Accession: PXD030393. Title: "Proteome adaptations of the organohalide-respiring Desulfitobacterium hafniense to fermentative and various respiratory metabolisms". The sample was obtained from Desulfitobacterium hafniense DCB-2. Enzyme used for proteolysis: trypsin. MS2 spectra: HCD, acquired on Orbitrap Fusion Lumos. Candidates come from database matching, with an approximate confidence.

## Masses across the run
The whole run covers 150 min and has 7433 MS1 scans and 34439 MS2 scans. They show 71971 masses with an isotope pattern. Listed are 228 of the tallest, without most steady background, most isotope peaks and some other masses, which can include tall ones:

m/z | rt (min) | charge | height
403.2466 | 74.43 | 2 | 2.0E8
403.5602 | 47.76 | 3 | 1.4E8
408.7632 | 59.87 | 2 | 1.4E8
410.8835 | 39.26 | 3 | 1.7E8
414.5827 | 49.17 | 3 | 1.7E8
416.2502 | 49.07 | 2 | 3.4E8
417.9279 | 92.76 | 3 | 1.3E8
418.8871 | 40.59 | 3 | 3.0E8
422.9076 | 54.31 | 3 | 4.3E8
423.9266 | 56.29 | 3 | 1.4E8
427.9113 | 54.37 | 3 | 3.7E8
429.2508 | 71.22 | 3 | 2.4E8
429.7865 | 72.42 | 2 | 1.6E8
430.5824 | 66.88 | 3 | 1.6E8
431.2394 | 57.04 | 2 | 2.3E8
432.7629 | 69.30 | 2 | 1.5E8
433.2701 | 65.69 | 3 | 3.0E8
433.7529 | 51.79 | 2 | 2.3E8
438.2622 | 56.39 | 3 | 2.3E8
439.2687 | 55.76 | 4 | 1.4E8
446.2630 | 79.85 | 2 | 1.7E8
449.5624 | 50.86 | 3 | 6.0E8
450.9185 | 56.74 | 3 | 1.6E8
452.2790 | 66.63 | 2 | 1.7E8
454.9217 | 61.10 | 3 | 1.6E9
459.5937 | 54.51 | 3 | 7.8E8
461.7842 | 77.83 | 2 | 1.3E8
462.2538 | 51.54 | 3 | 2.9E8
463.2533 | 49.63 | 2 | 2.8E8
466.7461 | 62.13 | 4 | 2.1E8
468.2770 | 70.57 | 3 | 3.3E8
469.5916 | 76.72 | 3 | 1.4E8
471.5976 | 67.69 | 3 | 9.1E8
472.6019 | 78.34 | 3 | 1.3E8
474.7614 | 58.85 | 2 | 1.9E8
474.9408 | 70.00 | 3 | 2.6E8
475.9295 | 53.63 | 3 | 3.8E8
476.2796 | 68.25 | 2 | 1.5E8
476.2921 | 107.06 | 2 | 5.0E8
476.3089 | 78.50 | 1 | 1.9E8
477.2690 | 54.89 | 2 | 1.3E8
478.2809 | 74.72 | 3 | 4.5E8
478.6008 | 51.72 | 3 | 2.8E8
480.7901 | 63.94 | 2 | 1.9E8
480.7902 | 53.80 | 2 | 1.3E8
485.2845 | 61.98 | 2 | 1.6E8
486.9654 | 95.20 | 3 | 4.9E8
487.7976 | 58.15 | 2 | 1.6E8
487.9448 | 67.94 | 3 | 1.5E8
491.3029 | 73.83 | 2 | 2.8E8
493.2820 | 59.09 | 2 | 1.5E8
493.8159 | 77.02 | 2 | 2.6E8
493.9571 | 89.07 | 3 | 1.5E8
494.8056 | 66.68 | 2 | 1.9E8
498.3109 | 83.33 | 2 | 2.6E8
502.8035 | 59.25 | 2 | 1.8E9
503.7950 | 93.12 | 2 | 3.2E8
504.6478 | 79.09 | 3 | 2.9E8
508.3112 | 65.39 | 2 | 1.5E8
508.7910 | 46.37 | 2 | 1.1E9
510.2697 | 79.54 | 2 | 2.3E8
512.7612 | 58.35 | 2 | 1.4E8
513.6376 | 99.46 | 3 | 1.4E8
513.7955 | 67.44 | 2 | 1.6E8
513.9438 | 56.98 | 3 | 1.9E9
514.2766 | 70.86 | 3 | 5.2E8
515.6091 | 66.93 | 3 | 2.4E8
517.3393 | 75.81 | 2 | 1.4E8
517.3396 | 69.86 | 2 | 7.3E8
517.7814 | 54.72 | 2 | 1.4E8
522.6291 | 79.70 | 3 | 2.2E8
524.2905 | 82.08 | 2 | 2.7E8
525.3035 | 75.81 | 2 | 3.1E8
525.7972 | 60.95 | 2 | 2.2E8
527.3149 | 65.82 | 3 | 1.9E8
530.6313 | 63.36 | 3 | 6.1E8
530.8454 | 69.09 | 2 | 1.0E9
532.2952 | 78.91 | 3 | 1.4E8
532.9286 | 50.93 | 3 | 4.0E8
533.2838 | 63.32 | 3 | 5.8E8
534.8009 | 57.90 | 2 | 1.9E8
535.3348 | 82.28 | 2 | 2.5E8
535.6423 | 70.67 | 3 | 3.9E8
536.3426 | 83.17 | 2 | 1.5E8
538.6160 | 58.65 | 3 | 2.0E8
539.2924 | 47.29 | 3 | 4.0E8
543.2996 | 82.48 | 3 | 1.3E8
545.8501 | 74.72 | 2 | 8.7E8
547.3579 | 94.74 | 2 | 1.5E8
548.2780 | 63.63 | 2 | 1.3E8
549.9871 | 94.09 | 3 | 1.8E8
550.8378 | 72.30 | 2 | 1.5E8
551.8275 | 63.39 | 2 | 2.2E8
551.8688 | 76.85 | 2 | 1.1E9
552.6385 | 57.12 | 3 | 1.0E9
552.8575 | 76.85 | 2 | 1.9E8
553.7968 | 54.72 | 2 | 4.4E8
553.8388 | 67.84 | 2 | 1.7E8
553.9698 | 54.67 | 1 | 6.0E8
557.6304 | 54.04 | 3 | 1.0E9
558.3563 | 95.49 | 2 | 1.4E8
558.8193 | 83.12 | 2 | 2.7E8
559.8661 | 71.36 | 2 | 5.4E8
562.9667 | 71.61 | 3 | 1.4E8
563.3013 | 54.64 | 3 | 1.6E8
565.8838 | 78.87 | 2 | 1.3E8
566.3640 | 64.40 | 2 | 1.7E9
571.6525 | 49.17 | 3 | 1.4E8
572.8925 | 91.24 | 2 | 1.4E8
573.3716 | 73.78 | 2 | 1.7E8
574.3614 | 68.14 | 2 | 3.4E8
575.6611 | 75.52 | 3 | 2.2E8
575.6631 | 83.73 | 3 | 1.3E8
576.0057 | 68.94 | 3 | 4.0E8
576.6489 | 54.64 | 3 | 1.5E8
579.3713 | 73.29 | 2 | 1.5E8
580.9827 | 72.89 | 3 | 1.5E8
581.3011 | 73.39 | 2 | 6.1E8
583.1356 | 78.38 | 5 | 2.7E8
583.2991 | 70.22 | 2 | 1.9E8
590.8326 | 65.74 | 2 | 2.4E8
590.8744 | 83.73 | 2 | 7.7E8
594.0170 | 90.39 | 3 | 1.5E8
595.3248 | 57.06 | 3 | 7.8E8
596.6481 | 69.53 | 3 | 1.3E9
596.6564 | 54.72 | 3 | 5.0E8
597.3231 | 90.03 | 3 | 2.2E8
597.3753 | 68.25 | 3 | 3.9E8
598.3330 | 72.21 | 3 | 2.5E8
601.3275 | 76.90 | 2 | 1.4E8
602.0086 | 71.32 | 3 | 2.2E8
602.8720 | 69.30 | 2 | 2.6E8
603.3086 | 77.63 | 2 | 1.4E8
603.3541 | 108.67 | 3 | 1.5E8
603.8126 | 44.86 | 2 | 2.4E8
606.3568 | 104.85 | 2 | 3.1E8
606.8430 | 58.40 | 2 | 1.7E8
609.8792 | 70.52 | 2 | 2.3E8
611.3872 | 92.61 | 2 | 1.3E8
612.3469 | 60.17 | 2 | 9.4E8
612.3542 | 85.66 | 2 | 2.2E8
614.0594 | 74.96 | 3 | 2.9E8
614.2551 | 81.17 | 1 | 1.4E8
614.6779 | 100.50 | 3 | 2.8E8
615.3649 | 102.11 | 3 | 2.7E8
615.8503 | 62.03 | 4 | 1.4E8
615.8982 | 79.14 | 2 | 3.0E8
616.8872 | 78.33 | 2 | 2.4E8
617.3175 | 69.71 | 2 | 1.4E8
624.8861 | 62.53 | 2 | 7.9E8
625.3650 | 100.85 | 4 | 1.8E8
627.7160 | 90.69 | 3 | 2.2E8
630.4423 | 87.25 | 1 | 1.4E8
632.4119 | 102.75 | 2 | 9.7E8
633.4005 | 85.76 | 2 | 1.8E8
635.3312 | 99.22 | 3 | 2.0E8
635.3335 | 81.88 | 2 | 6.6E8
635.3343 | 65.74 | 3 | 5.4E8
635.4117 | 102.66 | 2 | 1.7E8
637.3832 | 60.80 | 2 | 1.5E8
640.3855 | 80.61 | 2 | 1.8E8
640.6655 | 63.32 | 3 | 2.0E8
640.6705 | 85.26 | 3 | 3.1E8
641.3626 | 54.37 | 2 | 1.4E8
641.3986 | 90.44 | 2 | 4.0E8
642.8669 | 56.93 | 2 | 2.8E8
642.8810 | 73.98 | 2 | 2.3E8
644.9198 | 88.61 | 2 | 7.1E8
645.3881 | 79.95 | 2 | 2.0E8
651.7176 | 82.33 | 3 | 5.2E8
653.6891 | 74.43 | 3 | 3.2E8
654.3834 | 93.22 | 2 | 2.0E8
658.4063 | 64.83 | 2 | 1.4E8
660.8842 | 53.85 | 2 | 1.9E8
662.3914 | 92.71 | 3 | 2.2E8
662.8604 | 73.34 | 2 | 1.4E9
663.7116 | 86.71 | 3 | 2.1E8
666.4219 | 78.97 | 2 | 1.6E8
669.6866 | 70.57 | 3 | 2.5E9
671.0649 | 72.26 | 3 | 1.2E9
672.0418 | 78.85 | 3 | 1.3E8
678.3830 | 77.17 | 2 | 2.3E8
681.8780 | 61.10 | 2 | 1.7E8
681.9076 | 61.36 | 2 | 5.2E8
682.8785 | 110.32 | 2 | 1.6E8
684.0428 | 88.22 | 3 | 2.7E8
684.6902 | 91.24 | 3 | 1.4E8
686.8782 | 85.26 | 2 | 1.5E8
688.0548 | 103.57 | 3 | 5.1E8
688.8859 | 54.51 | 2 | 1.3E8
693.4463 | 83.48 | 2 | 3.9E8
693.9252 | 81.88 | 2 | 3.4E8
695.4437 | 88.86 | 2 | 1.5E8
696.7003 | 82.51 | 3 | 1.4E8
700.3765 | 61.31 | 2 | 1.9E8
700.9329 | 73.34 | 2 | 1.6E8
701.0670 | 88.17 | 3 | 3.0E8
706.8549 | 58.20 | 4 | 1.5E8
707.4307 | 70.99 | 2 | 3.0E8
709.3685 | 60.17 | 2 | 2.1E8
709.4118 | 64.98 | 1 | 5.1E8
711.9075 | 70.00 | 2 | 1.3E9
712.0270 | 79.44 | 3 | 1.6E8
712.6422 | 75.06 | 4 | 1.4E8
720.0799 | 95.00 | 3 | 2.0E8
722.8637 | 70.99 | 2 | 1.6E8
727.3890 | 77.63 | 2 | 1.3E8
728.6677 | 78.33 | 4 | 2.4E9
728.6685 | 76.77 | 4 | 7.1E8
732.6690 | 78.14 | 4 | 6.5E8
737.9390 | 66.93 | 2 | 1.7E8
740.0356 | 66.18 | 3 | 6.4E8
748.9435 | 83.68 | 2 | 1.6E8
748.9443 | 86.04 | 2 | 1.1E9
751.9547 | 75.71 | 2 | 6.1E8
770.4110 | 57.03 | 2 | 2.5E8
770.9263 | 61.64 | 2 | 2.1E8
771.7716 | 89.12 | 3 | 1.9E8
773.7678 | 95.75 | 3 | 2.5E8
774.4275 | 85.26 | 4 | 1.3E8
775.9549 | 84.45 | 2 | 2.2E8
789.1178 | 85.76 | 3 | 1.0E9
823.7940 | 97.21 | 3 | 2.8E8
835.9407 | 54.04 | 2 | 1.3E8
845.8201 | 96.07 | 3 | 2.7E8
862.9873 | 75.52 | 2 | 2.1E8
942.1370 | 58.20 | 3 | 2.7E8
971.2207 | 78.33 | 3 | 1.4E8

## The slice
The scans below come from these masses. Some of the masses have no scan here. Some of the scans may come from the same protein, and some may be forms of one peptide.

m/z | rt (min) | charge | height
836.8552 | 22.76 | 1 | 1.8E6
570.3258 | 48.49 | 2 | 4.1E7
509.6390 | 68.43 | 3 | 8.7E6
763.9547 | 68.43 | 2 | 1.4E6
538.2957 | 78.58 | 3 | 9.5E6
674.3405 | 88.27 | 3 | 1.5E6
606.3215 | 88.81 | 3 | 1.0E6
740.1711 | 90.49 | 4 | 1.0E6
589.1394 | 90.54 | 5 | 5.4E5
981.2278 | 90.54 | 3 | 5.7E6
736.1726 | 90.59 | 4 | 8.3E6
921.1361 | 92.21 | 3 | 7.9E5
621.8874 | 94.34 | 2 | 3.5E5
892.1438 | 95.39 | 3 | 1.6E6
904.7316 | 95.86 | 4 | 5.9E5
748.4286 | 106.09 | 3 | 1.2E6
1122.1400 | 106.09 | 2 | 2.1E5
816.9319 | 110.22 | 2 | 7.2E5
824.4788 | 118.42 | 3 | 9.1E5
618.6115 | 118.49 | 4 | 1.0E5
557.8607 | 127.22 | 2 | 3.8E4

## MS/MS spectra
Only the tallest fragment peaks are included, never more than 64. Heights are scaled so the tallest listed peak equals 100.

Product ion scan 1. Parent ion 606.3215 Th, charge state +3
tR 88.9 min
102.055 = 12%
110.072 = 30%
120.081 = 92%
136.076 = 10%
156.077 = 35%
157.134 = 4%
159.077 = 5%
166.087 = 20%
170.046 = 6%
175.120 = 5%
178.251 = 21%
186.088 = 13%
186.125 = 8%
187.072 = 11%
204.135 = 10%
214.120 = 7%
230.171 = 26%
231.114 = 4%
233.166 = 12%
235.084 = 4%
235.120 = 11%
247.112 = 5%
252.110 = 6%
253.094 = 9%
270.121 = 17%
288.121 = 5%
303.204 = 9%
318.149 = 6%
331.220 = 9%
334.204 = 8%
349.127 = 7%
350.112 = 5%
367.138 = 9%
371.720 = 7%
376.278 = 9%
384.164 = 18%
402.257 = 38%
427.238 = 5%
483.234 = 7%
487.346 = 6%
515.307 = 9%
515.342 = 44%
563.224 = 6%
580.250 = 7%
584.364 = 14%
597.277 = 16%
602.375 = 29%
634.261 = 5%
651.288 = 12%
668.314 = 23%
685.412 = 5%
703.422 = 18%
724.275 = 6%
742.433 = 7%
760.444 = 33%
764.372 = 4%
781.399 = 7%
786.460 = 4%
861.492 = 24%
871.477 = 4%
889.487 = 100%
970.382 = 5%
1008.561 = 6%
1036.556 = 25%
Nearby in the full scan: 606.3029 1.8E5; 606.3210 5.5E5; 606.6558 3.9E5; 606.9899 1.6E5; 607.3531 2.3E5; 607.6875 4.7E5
Identified fragments: y1 +H 156.077, y2 +N 270.121, y3 +N 384.164, y4 +V 483.234, y5 +N 597.277, y6 +A 668.314, y7 +I 781.399, b1 +(+229.16)-T 331.220, b2 +A 402.257, b3 +L 515.342, b4 +S 602.375, b5 +T 703.422, b6 +G 760.444, b7 +E 889.487, b8 +F 1036.556, y2-H2O 252.110, y2-NH3 253.094, y3-NH3 367.138, y5-NH3 580.250, y6-NH3 651.288, y7-NH3 764.372, b4-H2O 584.364, b5-H2O 685.412, b6-H2O 742.433, b7-H2O 871.477, a3 487.346, a7 861.492, a8 1008.561, int. TG 159.077, int. AN 186.088, int. NV-CO 186.125, int. GE 187.072, int. NV 214.120, int. TGE 288.121, immonium E 102.055, immonium H 110.072, immonium F 120.081, cleaved tag 230.171
Putative peptide: (+229.16)-TALSTGEFIANVNNH
Confidence in the match: near certain, 99%

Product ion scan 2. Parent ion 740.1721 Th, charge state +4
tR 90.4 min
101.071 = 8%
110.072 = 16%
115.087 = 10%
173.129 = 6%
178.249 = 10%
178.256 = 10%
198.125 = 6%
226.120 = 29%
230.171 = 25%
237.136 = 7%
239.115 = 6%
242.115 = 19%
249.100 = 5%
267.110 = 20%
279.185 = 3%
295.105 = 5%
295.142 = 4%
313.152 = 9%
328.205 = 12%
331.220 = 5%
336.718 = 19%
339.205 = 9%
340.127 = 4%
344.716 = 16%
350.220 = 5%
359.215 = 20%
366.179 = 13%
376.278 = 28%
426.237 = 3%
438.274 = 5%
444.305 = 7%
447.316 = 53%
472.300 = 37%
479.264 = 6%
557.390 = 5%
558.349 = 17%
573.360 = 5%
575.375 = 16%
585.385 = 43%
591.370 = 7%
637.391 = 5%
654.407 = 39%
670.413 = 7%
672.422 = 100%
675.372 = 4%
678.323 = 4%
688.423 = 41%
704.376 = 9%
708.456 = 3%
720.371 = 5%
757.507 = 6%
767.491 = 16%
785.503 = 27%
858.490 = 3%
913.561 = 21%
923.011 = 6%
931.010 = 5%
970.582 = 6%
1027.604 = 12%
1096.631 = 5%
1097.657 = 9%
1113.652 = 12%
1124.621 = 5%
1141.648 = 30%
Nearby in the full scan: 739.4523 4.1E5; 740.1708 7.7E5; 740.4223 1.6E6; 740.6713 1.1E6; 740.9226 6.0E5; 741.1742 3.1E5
Identified fragments: y1 +K(+229.16) 376.278, y2 +A 447.316, y3 +Q 575.375, y4 +P(+15.99) 688.423, y4++ 344.716, y8 1113.652, b1 +(+229.16)-E 359.215, b2 +L 472.300, b3 +I 585.385, b4 +S 672.422, b5 +I 785.503, b6 +Q 913.561, b7 +G 970.582, b8 +G 1027.604, b9 +N 1141.648, b14++ 858.490, b15++ +E 923.011, y3-NH3 558.349, y4-H2O 670.413, y8-NH3 1096.631, b4-H2O 654.407, b5-H2O 767.491, b9-NH3 1124.621, a1 331.220, a2 444.305, a3 557.390, a5 757.507, int. PQ-CO 198.125, int. PQ 226.120, int. VH 237.136, int. HE-CO 239.115, int. P(+15.99)Q 242.115, int. HE-H2O 249.100, int. HE 267.110, int. PSQ-H2O 295.142, int. PSQ 313.152, int. PQI 339.205, int. IVH 350.220, int. VHE 366.179, int. PSQL 426.237, int. PQIV 438.274, int. IVHE 479.264, int. PQIVHE 704.376, immonium Q 101.071, immonium H 110.072, cleaved tag 230.171
Putative peptide: (+229.16)-ELISIQGGNPQIVHEPSQLP(+15.99)QAK(+229.16)
Confidence in the match: likely, 75%

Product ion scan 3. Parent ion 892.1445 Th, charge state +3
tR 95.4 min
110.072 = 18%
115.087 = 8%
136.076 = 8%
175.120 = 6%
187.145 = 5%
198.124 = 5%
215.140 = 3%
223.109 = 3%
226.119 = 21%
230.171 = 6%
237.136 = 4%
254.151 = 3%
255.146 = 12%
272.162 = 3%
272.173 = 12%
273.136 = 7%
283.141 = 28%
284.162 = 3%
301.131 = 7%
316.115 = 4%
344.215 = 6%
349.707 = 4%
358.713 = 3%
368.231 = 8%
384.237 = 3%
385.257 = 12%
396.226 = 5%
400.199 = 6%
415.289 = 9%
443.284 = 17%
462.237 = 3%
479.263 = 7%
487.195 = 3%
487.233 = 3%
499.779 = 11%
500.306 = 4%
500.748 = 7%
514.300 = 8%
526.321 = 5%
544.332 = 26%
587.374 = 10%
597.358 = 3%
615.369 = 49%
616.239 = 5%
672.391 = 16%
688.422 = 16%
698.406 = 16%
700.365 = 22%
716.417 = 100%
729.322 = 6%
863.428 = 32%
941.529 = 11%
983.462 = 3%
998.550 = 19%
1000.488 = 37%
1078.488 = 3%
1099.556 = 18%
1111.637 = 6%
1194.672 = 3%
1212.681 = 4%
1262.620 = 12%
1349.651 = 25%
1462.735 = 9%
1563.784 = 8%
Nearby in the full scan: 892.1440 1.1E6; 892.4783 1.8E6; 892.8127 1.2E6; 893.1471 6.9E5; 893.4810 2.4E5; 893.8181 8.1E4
Identified fragments: y1 +R 175.120, y2 +P 272.173, y3 +L 385.257, y4 +E 514.300, y6 +GE 700.365, y7 +Y 863.428, y8 +H 1000.488, y8++ 500.748, y9 +V 1099.556, y10 +Y 1262.620, y11 +S 1349.651, y12 +L 1462.735, y13 +T 1563.784, b2 +(+229.16)-GG 344.215, b3 +V 443.284, b4 +T 544.332, b5 +A 615.369, b6 +T 716.417, b8 +PQ 941.529, b9 +G 998.550, b10 +L 1111.637, b11 +T 1212.681, y2-NH3 255.146, y3-NH3 368.231, y8-NH3 983.462, b4-H2O 526.321, b5-H2O 597.358, b6-H2O 698.406, b11-H2O 1194.672, a3 415.289, a5 587.374, a6 688.422, int. LT-CO 187.145, int. PQ-CO 198.124, int. LT 215.140, int. PQ 226.119, int. VH 237.136, int. VTA-H2O 254.151, int. VTA 272.162, int. HY-CO 273.136, int. PQG 283.141, int. HY 301.131, int. GEE 316.115, int. PQGL 396.226, int. YVH 400.199, int. HYGE 487.195, int. SYVH 487.233, immonium H 110.072, immonium Y 136.076, cleaved tag 230.171
Putative peptide: (+229.16)-GGVTATPQGLTLSYVHYGEELPR
Confidence in the match: near certain, 99%

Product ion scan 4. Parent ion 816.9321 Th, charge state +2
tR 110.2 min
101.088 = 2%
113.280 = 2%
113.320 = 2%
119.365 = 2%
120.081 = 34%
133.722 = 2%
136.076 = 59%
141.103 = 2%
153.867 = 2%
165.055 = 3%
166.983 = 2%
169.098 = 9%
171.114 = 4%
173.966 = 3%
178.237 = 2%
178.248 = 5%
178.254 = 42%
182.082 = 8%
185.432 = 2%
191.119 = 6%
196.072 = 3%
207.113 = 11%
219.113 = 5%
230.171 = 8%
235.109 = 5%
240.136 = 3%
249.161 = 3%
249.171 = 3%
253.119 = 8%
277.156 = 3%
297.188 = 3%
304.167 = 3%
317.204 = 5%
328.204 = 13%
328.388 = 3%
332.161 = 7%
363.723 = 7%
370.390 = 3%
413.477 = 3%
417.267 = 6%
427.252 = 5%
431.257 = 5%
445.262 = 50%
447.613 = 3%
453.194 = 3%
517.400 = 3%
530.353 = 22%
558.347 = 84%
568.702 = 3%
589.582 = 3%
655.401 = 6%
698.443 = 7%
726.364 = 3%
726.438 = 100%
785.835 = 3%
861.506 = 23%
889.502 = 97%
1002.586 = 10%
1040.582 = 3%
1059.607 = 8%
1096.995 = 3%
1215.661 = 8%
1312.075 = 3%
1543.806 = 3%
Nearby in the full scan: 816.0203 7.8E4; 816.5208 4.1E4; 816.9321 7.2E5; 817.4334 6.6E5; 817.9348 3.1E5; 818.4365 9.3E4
Identified fragments: y1 +Y 182.082, y2 +A 253.119, b1 +(+229.16)-S 317.204, b2 +Q 445.262, b3 +I 558.347, b4 +P 655.401, b5 +A 726.438, b6 +Y 889.502, b7 +L 1002.586, b8 +G 1059.607, y2-H2O 235.109, b2-H2O 427.252, b10-H2O 1215.661, a2 417.267, a3 530.353, a5 698.443, a6 861.506, int. PA-CO 141.103, int. PA 169.098, int. LG 171.114, int. FA-CO 191.119, int. FA 219.113, int. YL-CO 249.161, int. YL 277.156, int. PAY 332.161, immonium F 120.081, immonium Y 136.076, cleaved tag 230.171
Putative peptide: (+229.16)-SQIPAYLGSSFAY
Confidence in the match: near certain, 99%

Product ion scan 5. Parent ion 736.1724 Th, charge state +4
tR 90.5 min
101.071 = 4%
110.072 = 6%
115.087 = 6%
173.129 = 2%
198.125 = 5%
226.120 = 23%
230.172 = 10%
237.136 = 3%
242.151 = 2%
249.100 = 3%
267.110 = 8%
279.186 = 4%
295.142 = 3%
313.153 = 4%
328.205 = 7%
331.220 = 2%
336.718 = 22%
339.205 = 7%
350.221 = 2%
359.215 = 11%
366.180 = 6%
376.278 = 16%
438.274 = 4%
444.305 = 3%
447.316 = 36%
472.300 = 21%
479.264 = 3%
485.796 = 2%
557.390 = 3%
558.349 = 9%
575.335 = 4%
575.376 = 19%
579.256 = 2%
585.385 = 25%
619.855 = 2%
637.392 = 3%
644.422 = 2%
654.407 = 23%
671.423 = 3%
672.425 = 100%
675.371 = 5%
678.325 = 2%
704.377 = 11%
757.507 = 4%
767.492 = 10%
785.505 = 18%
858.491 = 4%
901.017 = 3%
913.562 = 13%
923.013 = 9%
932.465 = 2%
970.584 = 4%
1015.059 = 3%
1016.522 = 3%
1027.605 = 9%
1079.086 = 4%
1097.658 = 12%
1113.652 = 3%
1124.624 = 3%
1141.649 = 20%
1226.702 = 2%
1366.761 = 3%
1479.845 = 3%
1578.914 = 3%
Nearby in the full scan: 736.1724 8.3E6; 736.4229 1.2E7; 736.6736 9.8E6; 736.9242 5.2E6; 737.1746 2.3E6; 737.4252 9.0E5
Identified fragments: y1 +K(+229.16) 376.278, y2 +A 447.316, y3 +Q 575.376, y4++ +P 336.718, y8 1097.658, y9 +E 1226.702, y14++ 901.017, b1 +(+229.16)-E 359.215, b2 +L 472.300, b3 +I 585.385, b5 +SI 785.505, b6 +Q 913.562, b7 +G 970.584, b8 +G 1027.605, b9 +N 1141.649, b11 +PQ 1366.761, b12 +I 1479.845, b13 +V 1578.914, b14++ +H 858.491, b15++ +E 923.013, b17++ +PS 1015.059, b18++ +Q 1079.086, y3-NH3 558.349, y4-NH3++ 328.205, b4-H2O 654.407, b5-H2O 767.492, b9-NH3 1124.624, a1 331.220, a2 444.305, a3 557.390, a5 757.507, a9 1113.652, int. PQ-CO 198.125, int. PQ 226.120, int. VH 237.136, int. IQ 242.151, int. HE-H2O 249.100, int. HE 267.110, int. PSQ-H2O 295.142, int. PSQ 313.153, int. PQI 339.205, int. IVH 350.221, int. VHE 366.180, int. PQIV 438.274, int. IVHE 479.264, int. PQIVH 575.335, int. PQIVHE 704.377, immonium Q 101.071, immonium H 110.072, cleaved tag 230.172
Putative peptide: (+229.16)-ELISIQGGNPQIVHEPSQLPQAK(+229.16)
Confidence in the match: near certain, 99%

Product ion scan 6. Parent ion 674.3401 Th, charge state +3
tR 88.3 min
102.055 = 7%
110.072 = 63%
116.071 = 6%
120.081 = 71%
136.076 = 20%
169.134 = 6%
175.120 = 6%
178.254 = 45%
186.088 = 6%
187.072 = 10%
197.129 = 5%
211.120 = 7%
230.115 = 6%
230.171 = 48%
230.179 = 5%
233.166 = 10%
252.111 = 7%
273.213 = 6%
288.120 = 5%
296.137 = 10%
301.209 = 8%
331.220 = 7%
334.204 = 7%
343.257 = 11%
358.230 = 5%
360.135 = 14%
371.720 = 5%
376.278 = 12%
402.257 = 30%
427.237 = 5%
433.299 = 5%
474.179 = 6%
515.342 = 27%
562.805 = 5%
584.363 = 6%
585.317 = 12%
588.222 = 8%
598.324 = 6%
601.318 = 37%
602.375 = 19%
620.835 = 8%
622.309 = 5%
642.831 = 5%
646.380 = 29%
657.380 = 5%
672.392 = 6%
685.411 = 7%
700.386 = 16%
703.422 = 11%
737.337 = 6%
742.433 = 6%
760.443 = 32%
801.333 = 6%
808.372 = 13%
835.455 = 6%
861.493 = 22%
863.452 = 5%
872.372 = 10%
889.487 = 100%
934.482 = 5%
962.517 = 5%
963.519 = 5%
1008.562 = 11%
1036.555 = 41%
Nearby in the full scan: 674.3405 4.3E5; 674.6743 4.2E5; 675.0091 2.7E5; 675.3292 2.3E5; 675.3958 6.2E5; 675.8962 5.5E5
Against scan 1, this peptide measures about 204.06 Da heavier. Recurring here: that scan's b1, b2, b3, b4, b5, b6, b7 and b8. Shifted by that mass: scan 1's y1 to 360.135 (y3 here), y2 to 474.179 (y4 here), y3 to 588.222 (y5 here), y5 to 801.333 (y7 here), y6 to 872.372 (y8 here).
Identified fragments: y3 +HGM(+15.99) 360.135, y4 +N 474.179, y5 +N 588.222, y7 +NV 801.333, y8 +A 872.372, b1 +(+229.16)-T 331.220, b2 +A 402.257, b3 +L 515.342, b4 +S 602.375, b5 +T 703.422, b6 +G 760.443, b7 +E 889.487, b8 +F 1036.555, y3-CH4SO 296.137, y7-CH4SO 737.337, y8-CH4SO 808.372, b4-H2O 584.363, b5-H2O 685.411, b6-H2O 742.433, a7 861.493, a8 1008.562, int. AN 186.088, int. GE 187.072, int. NH 252.111, int. TGE 288.120, immonium E 102.055, immonium H 110.072, immonium F 120.081, cleaved tag 230.171
Putative peptide: (+229.16)-TALSTGEFIANVNNHGM(+15.99)
Confidence in the match: toss-up, 60%
Other candidates: (+229.16)-TALSTGEFIANVNNH(+15.99)GM, toss-up, 40%

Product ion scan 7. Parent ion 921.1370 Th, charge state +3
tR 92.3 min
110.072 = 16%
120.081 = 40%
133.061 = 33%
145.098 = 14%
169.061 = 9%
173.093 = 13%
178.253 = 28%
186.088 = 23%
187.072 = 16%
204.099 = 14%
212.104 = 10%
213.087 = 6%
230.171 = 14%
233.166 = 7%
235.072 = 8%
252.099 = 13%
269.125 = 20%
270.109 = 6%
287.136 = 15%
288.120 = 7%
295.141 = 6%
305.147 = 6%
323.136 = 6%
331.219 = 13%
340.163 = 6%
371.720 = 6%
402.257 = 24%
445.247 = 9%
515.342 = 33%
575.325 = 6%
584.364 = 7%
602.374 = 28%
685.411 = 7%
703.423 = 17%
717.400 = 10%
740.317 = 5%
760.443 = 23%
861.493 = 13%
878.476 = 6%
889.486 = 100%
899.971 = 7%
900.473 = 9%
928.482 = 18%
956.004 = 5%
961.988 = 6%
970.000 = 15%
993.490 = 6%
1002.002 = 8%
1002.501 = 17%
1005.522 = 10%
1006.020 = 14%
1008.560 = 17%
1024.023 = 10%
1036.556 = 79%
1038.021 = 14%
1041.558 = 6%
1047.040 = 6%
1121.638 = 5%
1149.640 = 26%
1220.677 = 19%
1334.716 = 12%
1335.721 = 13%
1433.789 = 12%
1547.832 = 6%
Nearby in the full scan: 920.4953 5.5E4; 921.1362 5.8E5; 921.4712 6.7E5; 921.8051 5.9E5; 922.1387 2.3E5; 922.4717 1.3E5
Relative to scan 1, the neutral mass is about 944.45 Da heavier. Recurring here: scan 1's b1, b2, b3, b4, b5, b6, b7 and b8.
Identified fragments: y1 +N 133.061, y2 +A 204.099, y3 +T 305.147, b1 +(+229.16)-T 331.219, b2 +A 402.257, b3 +L 515.342, b4 +S 602.374, b5 +T 703.423, b6 +G 760.443, b7 +E 889.486, b8 +F 1036.556, b9 +I 1149.640, b10 +A 1220.677, b11 +N 1334.716, b12 +V 1433.789, b13 +N 1547.832, b15++ +NH 899.971, b16++ +G 928.482, b17++ +M(+15.99) 1002.002, y2-H2O 186.088, y2-NH3 187.072, y3-H2O 287.136, y3-NH3 288.120, b4-H2O 584.364, b5-H2O 685.411, b17-NH3++ 993.490, a7 861.493, a8 1008.560, a9 1121.638, int. TA-CO 145.098, int. TA 173.093, immonium H 110.072, immonium F 120.081, cleaved tag 230.171, b15++ 13C 900.473, b17++ 13C 1002.501, b11 13C 1335.721
Putative peptide: (+229.16)-TALSTGEFIANVNNHGM(+15.99)AVVGQTAN
Confidence in the match: near certain, 99%

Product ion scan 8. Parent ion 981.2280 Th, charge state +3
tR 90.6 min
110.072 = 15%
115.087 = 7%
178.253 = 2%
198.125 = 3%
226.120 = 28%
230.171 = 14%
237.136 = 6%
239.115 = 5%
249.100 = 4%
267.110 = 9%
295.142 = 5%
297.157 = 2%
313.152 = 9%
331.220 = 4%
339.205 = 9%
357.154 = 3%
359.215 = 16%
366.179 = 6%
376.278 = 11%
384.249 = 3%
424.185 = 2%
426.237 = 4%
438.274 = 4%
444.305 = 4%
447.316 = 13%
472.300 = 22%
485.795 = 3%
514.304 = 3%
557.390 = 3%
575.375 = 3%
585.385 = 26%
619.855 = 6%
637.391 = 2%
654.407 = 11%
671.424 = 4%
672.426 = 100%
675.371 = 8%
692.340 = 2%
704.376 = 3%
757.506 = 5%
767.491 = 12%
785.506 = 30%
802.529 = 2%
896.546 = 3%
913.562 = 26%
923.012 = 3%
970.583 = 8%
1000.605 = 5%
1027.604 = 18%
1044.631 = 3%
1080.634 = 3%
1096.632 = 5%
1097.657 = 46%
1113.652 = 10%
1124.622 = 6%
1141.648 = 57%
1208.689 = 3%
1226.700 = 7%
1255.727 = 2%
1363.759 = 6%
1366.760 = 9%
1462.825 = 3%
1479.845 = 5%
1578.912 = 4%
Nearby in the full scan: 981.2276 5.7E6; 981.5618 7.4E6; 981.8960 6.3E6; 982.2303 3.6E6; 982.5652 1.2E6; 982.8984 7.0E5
The same neutral mass as scan 5, at another charge and at about the same time. The peaks in common include scan 5's b12, b13, b15++, y1, y2, y3, y8 and y9.
Identified fragments: y1 +K(+229.16) 376.278, y2 +A 447.316, y3 +Q 575.375, y7 1000.605, y8 +P 1097.657, y9 +E 1226.700, y10 +H 1363.759, y11 +V 1462.825, b1 +(+229.16)-E 359.215, b2 +L 472.300, b3 +I 585.385, b5 +SI 785.506, b6 +Q 913.562, b7 +G 970.583, b8 +G 1027.604, b9 +N 1141.648, b11 +PQ 1366.760, b12 +I 1479.845, b13 +V 1578.912, b15++ +HE 923.012, y8-NH3 1080.634, y9-H2O 1208.689, b4-H2O 654.407, b5-H2O 767.491, b9-NH3 1124.622, a1 331.220, a2 444.305, a3 557.390, a5 757.506, a9 1113.652, int. PQ-CO 198.125, int. PQ 226.120, int. VH 237.136, int. HE-CO 239.115, int. HE-H2O 249.100, int. HE 267.110, int. PSQ-H2O 295.142, int. PQA 297.157, int. PSQ 313.152, int. PQI 339.205, int. QGGN 357.154, int. VHE 366.179, int. PSQL 426.237, int. PQIV 438.274, int. PQIVHE 704.376, immonium H 110.072, cleaved tag 230.171
Putative peptide: (+229.16)-ELISIQGGNPQIVHEPSQLPQAK(+229.16)
Confidence in the match: near certain, 98%

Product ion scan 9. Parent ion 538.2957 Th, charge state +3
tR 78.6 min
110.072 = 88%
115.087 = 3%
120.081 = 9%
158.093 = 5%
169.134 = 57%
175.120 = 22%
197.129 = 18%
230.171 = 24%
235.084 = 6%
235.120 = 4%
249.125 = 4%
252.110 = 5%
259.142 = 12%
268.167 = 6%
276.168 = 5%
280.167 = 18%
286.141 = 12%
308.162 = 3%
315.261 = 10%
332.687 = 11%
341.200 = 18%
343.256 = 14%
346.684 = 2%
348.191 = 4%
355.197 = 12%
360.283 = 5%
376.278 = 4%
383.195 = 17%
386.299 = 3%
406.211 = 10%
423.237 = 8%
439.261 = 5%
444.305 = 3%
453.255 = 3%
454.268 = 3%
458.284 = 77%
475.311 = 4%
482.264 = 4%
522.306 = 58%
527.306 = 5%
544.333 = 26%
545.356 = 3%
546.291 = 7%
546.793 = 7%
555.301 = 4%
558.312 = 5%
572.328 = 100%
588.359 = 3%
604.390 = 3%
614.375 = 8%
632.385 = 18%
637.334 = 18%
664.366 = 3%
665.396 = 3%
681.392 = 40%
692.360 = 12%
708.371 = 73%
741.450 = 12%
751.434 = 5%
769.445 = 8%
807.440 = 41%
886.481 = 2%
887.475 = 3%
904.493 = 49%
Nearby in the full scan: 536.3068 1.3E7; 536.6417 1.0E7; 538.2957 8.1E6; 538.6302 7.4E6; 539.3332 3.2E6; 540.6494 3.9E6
Identified fragments: y1 +R 175.120, y2 +T 276.168, y3 +F 423.237, y4 +V 522.306, y5 +D 637.334, y6 +A 708.371, y7 +V 807.440, y8 +P 904.493, b1 +(+229.16)-I 343.256, b2 +D 458.284, b3 +N 572.328, b4++ +H 355.197, b6++ +PV 453.255, b8++ +AD 546.291, y1-NH3 158.093, y2-NH3 259.142, y3-NH3 406.211, y8-H2O 886.481, y8-NH3 887.475, b3-NH3 555.301, b4-NH3 692.360, b4-NH3++ 346.684, a1 315.261, a3 544.333, int. PV-CO 169.134, int. PV 197.129, int. HP 235.120, int. FT 249.125, int. NH 252.110, int. PVA 268.167, int. VAD 286.141, int. PVAD 383.195, int. PVADV 482.264, immonium H 110.072, immonium F 120.081, cleaved tag 230.171, b8++ 13C 546.793
Putative peptide: (+229.16)-IDNHPVADVFTR
Confidence in the match: near certain, 99%

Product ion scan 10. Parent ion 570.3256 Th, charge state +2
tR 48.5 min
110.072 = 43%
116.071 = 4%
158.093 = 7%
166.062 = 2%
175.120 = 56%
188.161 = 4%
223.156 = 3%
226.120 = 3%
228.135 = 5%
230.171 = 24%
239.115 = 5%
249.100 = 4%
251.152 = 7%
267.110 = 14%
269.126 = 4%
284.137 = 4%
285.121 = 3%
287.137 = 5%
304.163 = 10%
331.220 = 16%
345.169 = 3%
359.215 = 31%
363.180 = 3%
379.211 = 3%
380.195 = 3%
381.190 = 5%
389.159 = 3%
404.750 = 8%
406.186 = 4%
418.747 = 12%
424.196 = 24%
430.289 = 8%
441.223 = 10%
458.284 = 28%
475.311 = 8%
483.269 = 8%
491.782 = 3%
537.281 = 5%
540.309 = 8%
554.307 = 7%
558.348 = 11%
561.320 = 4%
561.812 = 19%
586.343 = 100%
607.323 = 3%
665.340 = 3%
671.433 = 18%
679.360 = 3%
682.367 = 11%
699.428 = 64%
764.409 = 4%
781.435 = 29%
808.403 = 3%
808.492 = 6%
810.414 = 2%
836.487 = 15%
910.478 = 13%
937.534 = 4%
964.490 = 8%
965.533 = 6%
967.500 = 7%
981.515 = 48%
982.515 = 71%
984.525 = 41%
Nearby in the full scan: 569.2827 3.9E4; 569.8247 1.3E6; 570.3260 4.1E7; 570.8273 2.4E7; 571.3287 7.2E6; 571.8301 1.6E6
Identified fragments: y1 +R 175.120, y2 +E 304.163, y3 +H 441.223, y4 +I 554.307, y5 +Q 682.367, y6 +V 781.435, b1 +(+229.16)-E 359.215, b2 +V 458.284, b3 +Q 586.343, b4 +I 699.428, b5 +H 836.487, b5++ 418.747, b6 +E 965.533, b6++ 483.269, y1-NH3 158.093, y2-NH3 287.137, y3-NH3 424.196, y4-NH3 537.281, y5-NH3 665.340, y6-NH3 764.409, a1 331.220, a2 430.289, a3 558.348, a4 671.433, a5 808.492, a6 937.534, parent-H2O++ 561.320, parent-NH3++ 561.812, int. IH-CO 223.156, int. VQ 228.135, int. HE-CO 239.115, int. HE-H2O 249.100, int. IH 251.152, int. HE 267.110, int. QIH 379.211, int. IHE 380.195, immonium H 110.072, cleaved tag 230.171
Putative peptide: (+229.16)-EVQIHER
Confidence in the match: near certain, 99%

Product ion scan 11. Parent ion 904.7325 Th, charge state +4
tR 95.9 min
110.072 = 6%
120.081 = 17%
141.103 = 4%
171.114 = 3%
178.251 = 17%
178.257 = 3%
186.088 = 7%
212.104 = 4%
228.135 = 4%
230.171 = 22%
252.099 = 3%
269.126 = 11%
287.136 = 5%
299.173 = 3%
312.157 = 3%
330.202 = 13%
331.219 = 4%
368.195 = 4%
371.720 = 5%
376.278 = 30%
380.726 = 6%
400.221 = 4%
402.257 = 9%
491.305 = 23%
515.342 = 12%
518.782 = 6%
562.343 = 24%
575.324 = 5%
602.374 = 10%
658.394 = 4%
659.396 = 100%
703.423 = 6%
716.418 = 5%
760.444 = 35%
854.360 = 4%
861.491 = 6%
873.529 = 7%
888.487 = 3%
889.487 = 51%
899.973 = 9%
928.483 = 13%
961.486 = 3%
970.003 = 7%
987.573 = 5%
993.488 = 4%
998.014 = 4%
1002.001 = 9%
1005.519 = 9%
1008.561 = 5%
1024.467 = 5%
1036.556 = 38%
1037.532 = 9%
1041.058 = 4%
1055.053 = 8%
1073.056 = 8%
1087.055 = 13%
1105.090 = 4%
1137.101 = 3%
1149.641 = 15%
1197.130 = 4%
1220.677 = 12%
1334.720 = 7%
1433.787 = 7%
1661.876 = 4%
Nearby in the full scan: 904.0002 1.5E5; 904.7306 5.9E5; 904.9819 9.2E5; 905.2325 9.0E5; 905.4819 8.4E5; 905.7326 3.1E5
Compared with scan 7, the neutral mass is about 854.51 Da heavier. Shared peaks include scan 7's b8, b9, b10, b11, b12, b15++, b16++ and b17++. Moved by the same mass: scan 7's y1 to 987.573 (y7 here).
Identified fragments: y1 +K(+229.16) 376.278, y2 +D 491.305, y3 +A 562.343, y4 +P 659.396, y4++ 330.202, y5++ +T 380.726, y6 +L 873.529, y7 +N 987.573, y27+++ 1005.519, b1 +(+229.16)-T 331.219, b2 +A 402.257, b3 +L 515.342, b4 +S 602.374, b5 +T 703.423, b6 +G 760.444, b7 +E 889.487, b8 +F 1036.556, b9 +I 1149.641, b10 +A 1220.677, b11 +N 1334.720, b12 +V 1433.787, b14 +NN 1661.876, b15++ +H 899.973, b16++ +G 928.483, b17++ +M(+15.99) 1002.001, b19++ +AV 1087.055, y5-H2O++ 371.720, b17-NH3++ 993.488, a7 861.491, a8 1008.561, int. AV 171.114, int. AN 186.088, int. NL 228.135, int. GQT-H2O 269.126, int. GQT 287.136, int. IAN 299.173, int. TANL 400.221, immonium H 110.072, immonium F 120.081, cleaved tag 230.171
Putative peptide: (+229.16)-TALSTGEFIANVNNHGM(+15.99)AVVGQTANLTPADK(+229.16)
Confidence in the match: near certain, 99%

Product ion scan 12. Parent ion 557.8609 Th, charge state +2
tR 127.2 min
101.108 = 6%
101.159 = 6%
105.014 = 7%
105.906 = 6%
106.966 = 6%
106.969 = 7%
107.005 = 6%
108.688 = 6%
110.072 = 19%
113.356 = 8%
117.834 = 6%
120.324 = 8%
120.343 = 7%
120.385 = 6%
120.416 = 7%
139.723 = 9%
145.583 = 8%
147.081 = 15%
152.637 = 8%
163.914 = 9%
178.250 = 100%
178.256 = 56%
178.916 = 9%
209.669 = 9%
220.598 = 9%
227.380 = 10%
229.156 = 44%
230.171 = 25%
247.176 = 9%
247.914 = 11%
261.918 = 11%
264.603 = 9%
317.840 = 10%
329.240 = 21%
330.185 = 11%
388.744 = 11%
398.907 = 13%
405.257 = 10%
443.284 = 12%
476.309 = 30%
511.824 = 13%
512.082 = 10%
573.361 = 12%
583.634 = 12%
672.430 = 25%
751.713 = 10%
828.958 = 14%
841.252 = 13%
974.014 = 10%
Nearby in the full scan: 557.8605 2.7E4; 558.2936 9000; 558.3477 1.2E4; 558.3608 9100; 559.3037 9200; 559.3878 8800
Identified fragments: y2 +PL 229.156, y4 +LT 443.284, b1 +(+229.16)-V 329.240, b2 +F 476.309, b3 +P 573.361, b4 +V 672.430, cleaved tag 230.171
Putative peptide: (+229.16)-VFPVLTPL
Confidence in the match: near certain, 98%

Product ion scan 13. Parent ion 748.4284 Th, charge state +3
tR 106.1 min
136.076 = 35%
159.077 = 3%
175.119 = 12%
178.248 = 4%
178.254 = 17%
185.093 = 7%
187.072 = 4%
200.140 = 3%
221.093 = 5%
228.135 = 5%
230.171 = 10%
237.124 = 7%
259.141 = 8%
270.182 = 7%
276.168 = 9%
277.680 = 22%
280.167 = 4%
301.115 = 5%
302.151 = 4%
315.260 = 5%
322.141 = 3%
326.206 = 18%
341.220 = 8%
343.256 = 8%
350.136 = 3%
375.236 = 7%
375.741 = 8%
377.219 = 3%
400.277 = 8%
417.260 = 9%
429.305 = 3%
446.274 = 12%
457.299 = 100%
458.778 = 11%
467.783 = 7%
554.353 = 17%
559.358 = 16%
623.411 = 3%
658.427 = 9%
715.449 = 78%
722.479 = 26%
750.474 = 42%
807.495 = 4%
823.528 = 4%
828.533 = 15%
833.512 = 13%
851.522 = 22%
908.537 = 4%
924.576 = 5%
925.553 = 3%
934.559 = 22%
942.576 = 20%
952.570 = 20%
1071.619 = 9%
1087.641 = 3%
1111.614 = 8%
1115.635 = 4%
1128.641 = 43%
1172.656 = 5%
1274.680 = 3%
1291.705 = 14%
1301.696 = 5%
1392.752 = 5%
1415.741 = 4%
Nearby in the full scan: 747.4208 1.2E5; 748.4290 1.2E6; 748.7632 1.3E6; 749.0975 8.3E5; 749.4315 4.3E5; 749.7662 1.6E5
Identified fragments: y1 +R 175.119, y2 +T 276.168, y3 +V 375.236, y4 +A 446.274, y5 +L 559.358, y6 +V 658.427, y7 +G 715.449, y8 +I 828.533, y9 +N 942.576, y10 +E 1071.619, y11 +G 1128.641, y12 +Y 1291.705, y13 +T 1392.752, b1 +(+229.16)-L 343.256, b2 +G 400.277, b3 +G 457.299, b4 +P 554.353, b6 +PV 750.474, b7 +T 851.522, b8 +T 952.570, b9 +Y 1115.635, b10 +G 1172.656, b11 +E 1301.696, b12 +N 1415.741, y2-NH3 259.141, y9-NH3 925.553, y11-NH3 1111.614, y12-NH3 1274.680, b7-H2O 833.512, b8-H2O 934.559, a1 315.260, a3 429.305, a6 722.479, a7 823.528, a8 924.576, a9 1087.641, int. GE-CO 159.077, int. GE 187.072, int. NI-CO 200.140, int. YG 221.093, int. NI 228.135, int. IGV 270.182, int. GEN 301.115, int. TYG 322.141, int. GVLA 341.220, int. YGE 350.136, immonium Y 136.076, cleaved tag 230.171
Putative peptide: (+229.16)-LGGPPVTTYGENIGVLAVTR
Confidence in the match: near certain, 99%

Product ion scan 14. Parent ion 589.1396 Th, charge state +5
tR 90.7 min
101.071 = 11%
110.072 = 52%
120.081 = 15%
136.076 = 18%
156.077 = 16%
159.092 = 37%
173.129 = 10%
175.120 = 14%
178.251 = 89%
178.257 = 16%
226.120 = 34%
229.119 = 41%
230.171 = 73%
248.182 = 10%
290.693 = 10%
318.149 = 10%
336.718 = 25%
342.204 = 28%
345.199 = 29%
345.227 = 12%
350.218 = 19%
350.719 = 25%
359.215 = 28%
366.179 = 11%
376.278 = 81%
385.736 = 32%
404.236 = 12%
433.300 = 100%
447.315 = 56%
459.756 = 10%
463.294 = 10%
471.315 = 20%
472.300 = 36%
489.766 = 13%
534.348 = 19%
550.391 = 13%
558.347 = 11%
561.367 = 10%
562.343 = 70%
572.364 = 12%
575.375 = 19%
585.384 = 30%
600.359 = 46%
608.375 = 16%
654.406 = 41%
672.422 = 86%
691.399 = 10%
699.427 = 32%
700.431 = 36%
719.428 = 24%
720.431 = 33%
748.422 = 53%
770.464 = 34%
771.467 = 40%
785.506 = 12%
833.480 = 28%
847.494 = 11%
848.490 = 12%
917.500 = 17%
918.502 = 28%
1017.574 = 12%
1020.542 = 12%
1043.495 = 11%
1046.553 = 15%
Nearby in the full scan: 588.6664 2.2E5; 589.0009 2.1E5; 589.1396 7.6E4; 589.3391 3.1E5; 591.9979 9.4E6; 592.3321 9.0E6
Same neutral mass as scan 8, in a different charge state and at about the same time. The peaks in common include that scan's b1, b2, b3, b5, y1, y2 and y3.
Identified fragments: y1 +K(+229.16) 376.278, y2 +A 447.315, y3 +Q 575.375, y4++ +P 336.718, b1 +(+229.16)-E 359.215, b2 +L 472.300, b3 +I 585.384, b4 +S 672.422, b5 +I 785.506, y3-NH3 558.347, b4-H2O 654.406, int. VHE 366.179, immonium Q 101.071, immonium H 110.072, cleaved tag 230.171
Putative peptide: (+229.16)-ELISIQGGNPQIVHEPSQLPQAK(+229.16)
Confidence in the match: very likely, 90%

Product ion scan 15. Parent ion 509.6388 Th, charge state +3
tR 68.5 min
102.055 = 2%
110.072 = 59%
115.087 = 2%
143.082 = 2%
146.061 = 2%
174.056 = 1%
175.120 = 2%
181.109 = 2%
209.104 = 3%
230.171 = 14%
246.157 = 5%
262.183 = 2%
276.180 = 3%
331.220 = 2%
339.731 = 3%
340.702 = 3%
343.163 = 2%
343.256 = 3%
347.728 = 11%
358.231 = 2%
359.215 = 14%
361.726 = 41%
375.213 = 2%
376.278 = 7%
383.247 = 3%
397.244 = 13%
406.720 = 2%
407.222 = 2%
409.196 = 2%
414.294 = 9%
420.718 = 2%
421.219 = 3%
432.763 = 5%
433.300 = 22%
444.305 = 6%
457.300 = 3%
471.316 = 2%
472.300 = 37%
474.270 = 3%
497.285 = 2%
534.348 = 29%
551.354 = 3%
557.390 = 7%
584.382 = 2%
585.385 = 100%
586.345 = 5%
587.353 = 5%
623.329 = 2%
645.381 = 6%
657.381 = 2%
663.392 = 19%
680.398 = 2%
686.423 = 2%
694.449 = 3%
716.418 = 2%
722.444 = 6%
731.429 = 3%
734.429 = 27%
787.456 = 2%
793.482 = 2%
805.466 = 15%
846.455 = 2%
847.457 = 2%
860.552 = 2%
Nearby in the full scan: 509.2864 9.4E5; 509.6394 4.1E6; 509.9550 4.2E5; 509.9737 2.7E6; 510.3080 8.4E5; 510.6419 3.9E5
Identified fragments: y1 +K(+229.16) 376.278, y2 +G 433.300, y3 +T 534.348, y4 +E 663.392, y5 +A 734.429, y6 +A 805.466, b1 +(+229.16)-E 359.215, b2 +I 472.300, b3 +L 585.385, b4 +H 722.444, b4++ 361.726, b5 +A 793.482, b5++ 397.244, b6++ +A 432.763, b7++ +E 497.285, y4-H2O 645.381, y5-H2O 716.418, y6-H2O 787.456, a1 331.220, a2 444.305, a3 557.390, a4 694.449, int. AA-CO 115.087, int. AA 143.082, int. HA-CO 181.109, int. HA 209.104, immonium E 102.055, immonium H 110.072, cleaved tag 230.171
Putative peptide: (+229.16)-EILHAAETGK(+229.16)
Confidence in the match: near certain, 99%

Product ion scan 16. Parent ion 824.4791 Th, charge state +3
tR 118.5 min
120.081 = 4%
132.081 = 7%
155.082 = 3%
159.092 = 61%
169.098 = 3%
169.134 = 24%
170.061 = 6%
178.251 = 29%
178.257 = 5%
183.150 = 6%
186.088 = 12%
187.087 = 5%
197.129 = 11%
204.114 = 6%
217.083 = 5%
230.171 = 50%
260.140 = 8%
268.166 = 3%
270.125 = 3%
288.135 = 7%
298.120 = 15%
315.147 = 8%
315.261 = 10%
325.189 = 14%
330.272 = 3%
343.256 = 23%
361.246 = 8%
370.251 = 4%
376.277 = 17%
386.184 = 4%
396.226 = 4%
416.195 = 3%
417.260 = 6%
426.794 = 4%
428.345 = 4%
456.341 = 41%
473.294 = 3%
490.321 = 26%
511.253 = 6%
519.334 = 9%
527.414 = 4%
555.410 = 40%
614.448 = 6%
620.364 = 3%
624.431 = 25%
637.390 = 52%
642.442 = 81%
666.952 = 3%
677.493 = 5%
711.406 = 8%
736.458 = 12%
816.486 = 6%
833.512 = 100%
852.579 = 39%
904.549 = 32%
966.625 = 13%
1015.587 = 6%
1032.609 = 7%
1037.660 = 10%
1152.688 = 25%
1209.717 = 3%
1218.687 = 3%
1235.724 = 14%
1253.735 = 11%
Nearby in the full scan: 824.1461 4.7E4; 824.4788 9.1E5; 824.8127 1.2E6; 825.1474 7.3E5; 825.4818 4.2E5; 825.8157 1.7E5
Identified fragments: y1 +K(+229.16) 376.277, y2 +N 490.321, y3 +F 637.390, y4 +V 736.458, y5 +P 833.512, y5++ 417.260, y6 +A 904.549, y7 +Q 1032.609, y8 +W 1218.687, b1 +(+229.16)-I 343.256, b2 +I 456.341, b3 +V 555.410, b4 +S 642.442, b6 +PI 852.579, b7 +N 966.625, b8 +A 1037.660, b9 +D 1152.688, b10 +T 1253.735, y2-NH3 473.294, y3-NH3 620.364, y5-NH3 816.486, y7-NH3 1015.587, b4-H2O 624.431, b10-H2O 1235.724, a1 315.261, a2 428.345, a3 527.414, a4 614.448, int. AP 169.098, int. PV-CO 169.134, int. NA 186.088, int. PV 197.129, int. DT 217.083, int. TW-CO 260.140, int. APV 268.166, int. TW-H2O 270.125, int. TW 288.135, int. WQ 315.147, int. PIN 325.189, int. WQA 386.184, int. PINA 396.226, int. TWQ 416.195, int. PINAD 511.253, immonium F 120.081, immonium W 159.092, cleaved tag 230.171
Putative peptide: (+229.16)-IIVSPINADTWQAPVFNK(+229.16)
Confidence in the match: near certain, 99%

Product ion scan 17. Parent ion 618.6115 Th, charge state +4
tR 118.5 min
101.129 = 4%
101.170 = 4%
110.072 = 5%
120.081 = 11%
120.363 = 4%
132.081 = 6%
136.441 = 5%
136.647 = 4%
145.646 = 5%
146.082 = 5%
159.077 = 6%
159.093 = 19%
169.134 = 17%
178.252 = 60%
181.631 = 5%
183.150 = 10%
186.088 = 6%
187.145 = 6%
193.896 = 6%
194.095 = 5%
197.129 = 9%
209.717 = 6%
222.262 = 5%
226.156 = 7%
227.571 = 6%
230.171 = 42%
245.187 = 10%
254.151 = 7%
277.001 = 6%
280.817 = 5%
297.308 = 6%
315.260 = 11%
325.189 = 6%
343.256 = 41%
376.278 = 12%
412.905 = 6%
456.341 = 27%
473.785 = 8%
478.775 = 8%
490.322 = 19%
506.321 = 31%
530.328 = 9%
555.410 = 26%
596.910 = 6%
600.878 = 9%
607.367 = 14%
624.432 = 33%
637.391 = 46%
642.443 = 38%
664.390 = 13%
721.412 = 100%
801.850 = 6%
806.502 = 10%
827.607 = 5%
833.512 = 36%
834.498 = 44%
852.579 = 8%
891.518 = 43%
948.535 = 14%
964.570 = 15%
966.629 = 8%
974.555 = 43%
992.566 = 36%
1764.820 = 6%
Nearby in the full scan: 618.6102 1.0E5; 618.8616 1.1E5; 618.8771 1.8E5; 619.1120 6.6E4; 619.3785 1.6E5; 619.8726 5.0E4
The same neutral mass as scan 16, in a different charge state and at about the same time. Shared peaks include that scan's b3, b4, b6, b7, y1, y2, y3 and y5.
Identified fragments: y1 +K(+229.16) 376.278, y2 +N 490.322, y3 +F 637.391, y5 +PV 833.512, b1 +(+229.16)-I 343.256, b2 +I 456.341, b3 +V 555.410, b4 +S 642.443, b6 +PI 852.579, b7 +N 966.629, b4-H2O 624.432, a1 315.260, int. PIN 325.189, immonium F 120.081, immonium W 159.093, cleaved tag 230.171
Putative peptide: (+229.16)-IIVSPINADTWQAPVFNK(+229.16)
Confidence in the match: near certain, 99%

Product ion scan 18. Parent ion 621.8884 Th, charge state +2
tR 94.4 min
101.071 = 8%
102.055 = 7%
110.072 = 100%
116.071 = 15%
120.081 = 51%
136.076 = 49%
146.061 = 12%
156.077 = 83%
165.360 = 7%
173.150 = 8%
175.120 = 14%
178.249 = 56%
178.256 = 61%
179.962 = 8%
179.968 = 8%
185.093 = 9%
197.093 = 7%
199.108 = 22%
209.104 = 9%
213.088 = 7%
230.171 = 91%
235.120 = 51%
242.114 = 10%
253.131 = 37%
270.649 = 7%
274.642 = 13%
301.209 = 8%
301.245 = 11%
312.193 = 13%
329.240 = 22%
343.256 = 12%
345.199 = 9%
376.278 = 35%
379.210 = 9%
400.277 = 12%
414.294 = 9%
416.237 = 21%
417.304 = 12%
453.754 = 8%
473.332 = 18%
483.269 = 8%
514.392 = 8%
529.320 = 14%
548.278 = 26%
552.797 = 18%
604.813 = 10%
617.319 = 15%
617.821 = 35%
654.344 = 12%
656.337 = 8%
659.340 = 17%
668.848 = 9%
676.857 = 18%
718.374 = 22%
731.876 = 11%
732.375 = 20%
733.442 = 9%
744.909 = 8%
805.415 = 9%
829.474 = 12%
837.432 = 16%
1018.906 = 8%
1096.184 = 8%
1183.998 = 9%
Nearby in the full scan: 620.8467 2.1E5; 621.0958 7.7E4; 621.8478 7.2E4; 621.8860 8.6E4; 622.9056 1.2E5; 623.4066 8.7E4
Identified fragments: none made
Putative peptide: unidentified

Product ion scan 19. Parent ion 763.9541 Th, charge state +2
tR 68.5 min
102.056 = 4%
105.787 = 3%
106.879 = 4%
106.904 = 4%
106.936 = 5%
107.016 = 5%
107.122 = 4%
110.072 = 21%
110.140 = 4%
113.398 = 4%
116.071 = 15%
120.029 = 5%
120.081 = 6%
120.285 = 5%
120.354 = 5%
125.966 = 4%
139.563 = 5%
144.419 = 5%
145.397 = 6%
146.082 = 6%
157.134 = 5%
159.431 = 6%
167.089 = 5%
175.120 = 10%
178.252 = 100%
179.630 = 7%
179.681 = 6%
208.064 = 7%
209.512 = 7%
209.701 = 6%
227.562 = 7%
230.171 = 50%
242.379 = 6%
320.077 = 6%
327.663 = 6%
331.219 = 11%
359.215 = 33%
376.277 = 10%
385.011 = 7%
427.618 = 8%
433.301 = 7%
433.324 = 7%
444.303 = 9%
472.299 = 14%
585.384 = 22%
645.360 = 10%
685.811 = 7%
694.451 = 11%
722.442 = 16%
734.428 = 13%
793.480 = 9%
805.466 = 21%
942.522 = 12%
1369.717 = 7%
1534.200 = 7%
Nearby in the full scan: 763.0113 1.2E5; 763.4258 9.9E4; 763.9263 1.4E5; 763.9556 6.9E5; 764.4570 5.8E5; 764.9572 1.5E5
The same neutral mass as scan 15, in a different charge state and at about the same time. Recurring here: scan 15's b2, b3, b4, b5, y1, y2, y5 and y6.
Identified fragments: y1 +K(+229.16) 376.277, y2 +G 433.301, y5 +AET 734.428, y6 +A 805.466, y7 +H 942.522, b1 +(+229.16)-E 359.215, b2 +I 472.299, b3 +L 585.384, b4 +H 722.442, b5 +A 793.480, a1 331.219, a2 444.303, a4 694.451, immonium E 102.056, immonium H 110.072, cleaved tag 230.171
Putative peptide: (+229.16)-EILHAAETGK(+229.16)
Confidence in the match: near certain, 99%

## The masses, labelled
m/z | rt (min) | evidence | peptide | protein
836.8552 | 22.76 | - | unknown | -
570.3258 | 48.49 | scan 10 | (+229.16)-EVQIHER | Uracil-xanthine permease (B8FS84)
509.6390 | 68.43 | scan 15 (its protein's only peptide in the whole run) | (+229.16)-EILHAAETGK(+229.16) | Glycoside hydrolase family 3 domain protein (B8FZS5) (rests on one peptide)
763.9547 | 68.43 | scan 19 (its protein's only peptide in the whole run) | (+229.16)-EILHAAETGK(+229.16) | Glycoside hydrolase family 3 domain protein (B8FZS5) (rests on one peptide)
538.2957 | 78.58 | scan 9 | (+229.16)-IDNHPVADVFTR | truA
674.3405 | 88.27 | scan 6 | (+229.16)-TALSTGEFIANVNNHGM(+15.99) (site uncertain) | Pyrimidine-nucleoside phosphorylase (B8FPN3)
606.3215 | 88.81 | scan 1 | (+229.16)-TALSTGEFIANVNNH | Pyrimidine-nucleoside phosphorylase (B8FPN3)
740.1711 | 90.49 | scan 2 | (+229.16)-ELISIQGGNPQIVHEPSQLP(+15.99)QAK(+229.16) (uncertain) | Pyrimidine-nucleoside phosphorylase (B8FPN3), if the peptide is right
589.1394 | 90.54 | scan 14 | (+229.16)-ELISIQGGNPQIVHEPSQLPQAK(+229.16) | Pyrimidine-nucleoside phosphorylase (B8FPN3)
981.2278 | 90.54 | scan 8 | (+229.16)-ELISIQGGNPQIVHEPSQLPQAK(+229.16) | Pyrimidine-nucleoside phosphorylase (B8FPN3)
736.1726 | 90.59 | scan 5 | (+229.16)-ELISIQGGNPQIVHEPSQLPQAK(+229.16) | Pyrimidine-nucleoside phosphorylase (B8FPN3)
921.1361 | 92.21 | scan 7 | (+229.16)-TALSTGEFIANVNNHGM(+15.99)AVVGQTAN | Pyrimidine-nucleoside phosphorylase (B8FPN3)
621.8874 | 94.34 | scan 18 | unknown | -
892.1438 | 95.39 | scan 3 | (+229.16)-GGVTATPQGLTLSYVHYGEELPR | truA
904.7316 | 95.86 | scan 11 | (+229.16)-TALSTGEFIANVNNHGM(+15.99)AVVGQTANLTPADK(+229.16) | Pyrimidine-nucleoside phosphorylase (B8FPN3)
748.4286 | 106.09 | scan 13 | (+229.16)-LGGPPVTTYGENIGVLAVTR | Uracil-xanthine permease (B8FS84)
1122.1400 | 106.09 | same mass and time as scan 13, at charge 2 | (+229.16)-LGGPPVTTYGENIGVLAVTR | Uracil-xanthine permease (B8FS84)
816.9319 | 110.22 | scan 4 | (+229.16)-SQIPAYLGSSFAY | Uracil-xanthine permease (B8FS84)
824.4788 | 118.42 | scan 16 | (+229.16)-IIVSPINADTWQAPVFNK(+229.16) | Uracil-xanthine permease (B8FS84)
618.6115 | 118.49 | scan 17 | (+229.16)-IIVSPINADTWQAPVFNK(+229.16) | Uracil-xanthine permease (B8FS84)
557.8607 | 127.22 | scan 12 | (+229.16)-VFPVLTPL | ppk

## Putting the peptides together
- Scans 1, 5, 6, 7, 8, 11 and 14: 5 peptides of Pyrimidine-nucleoside phosphorylase (Dhaf_3447, B8FPN3). These scans cover residues 132-162 and 311-333 of its 430 residues. Scan 2 may belong here too.
- Scans 3 and 9: 2 peptides of tRNA pseudouridine synthase A (truA, B8FTY6). These scans cover residues 119-130 and 233-255 of its 271 residues.
- Scans 4, 10, 13, 16 and 17: 4 peptides of Uracil-xanthine permease (Dhaf_3856, B8FS84). These scans cover residues 4-10, 62-74, 209-226 and 281-300 of its 414 residues.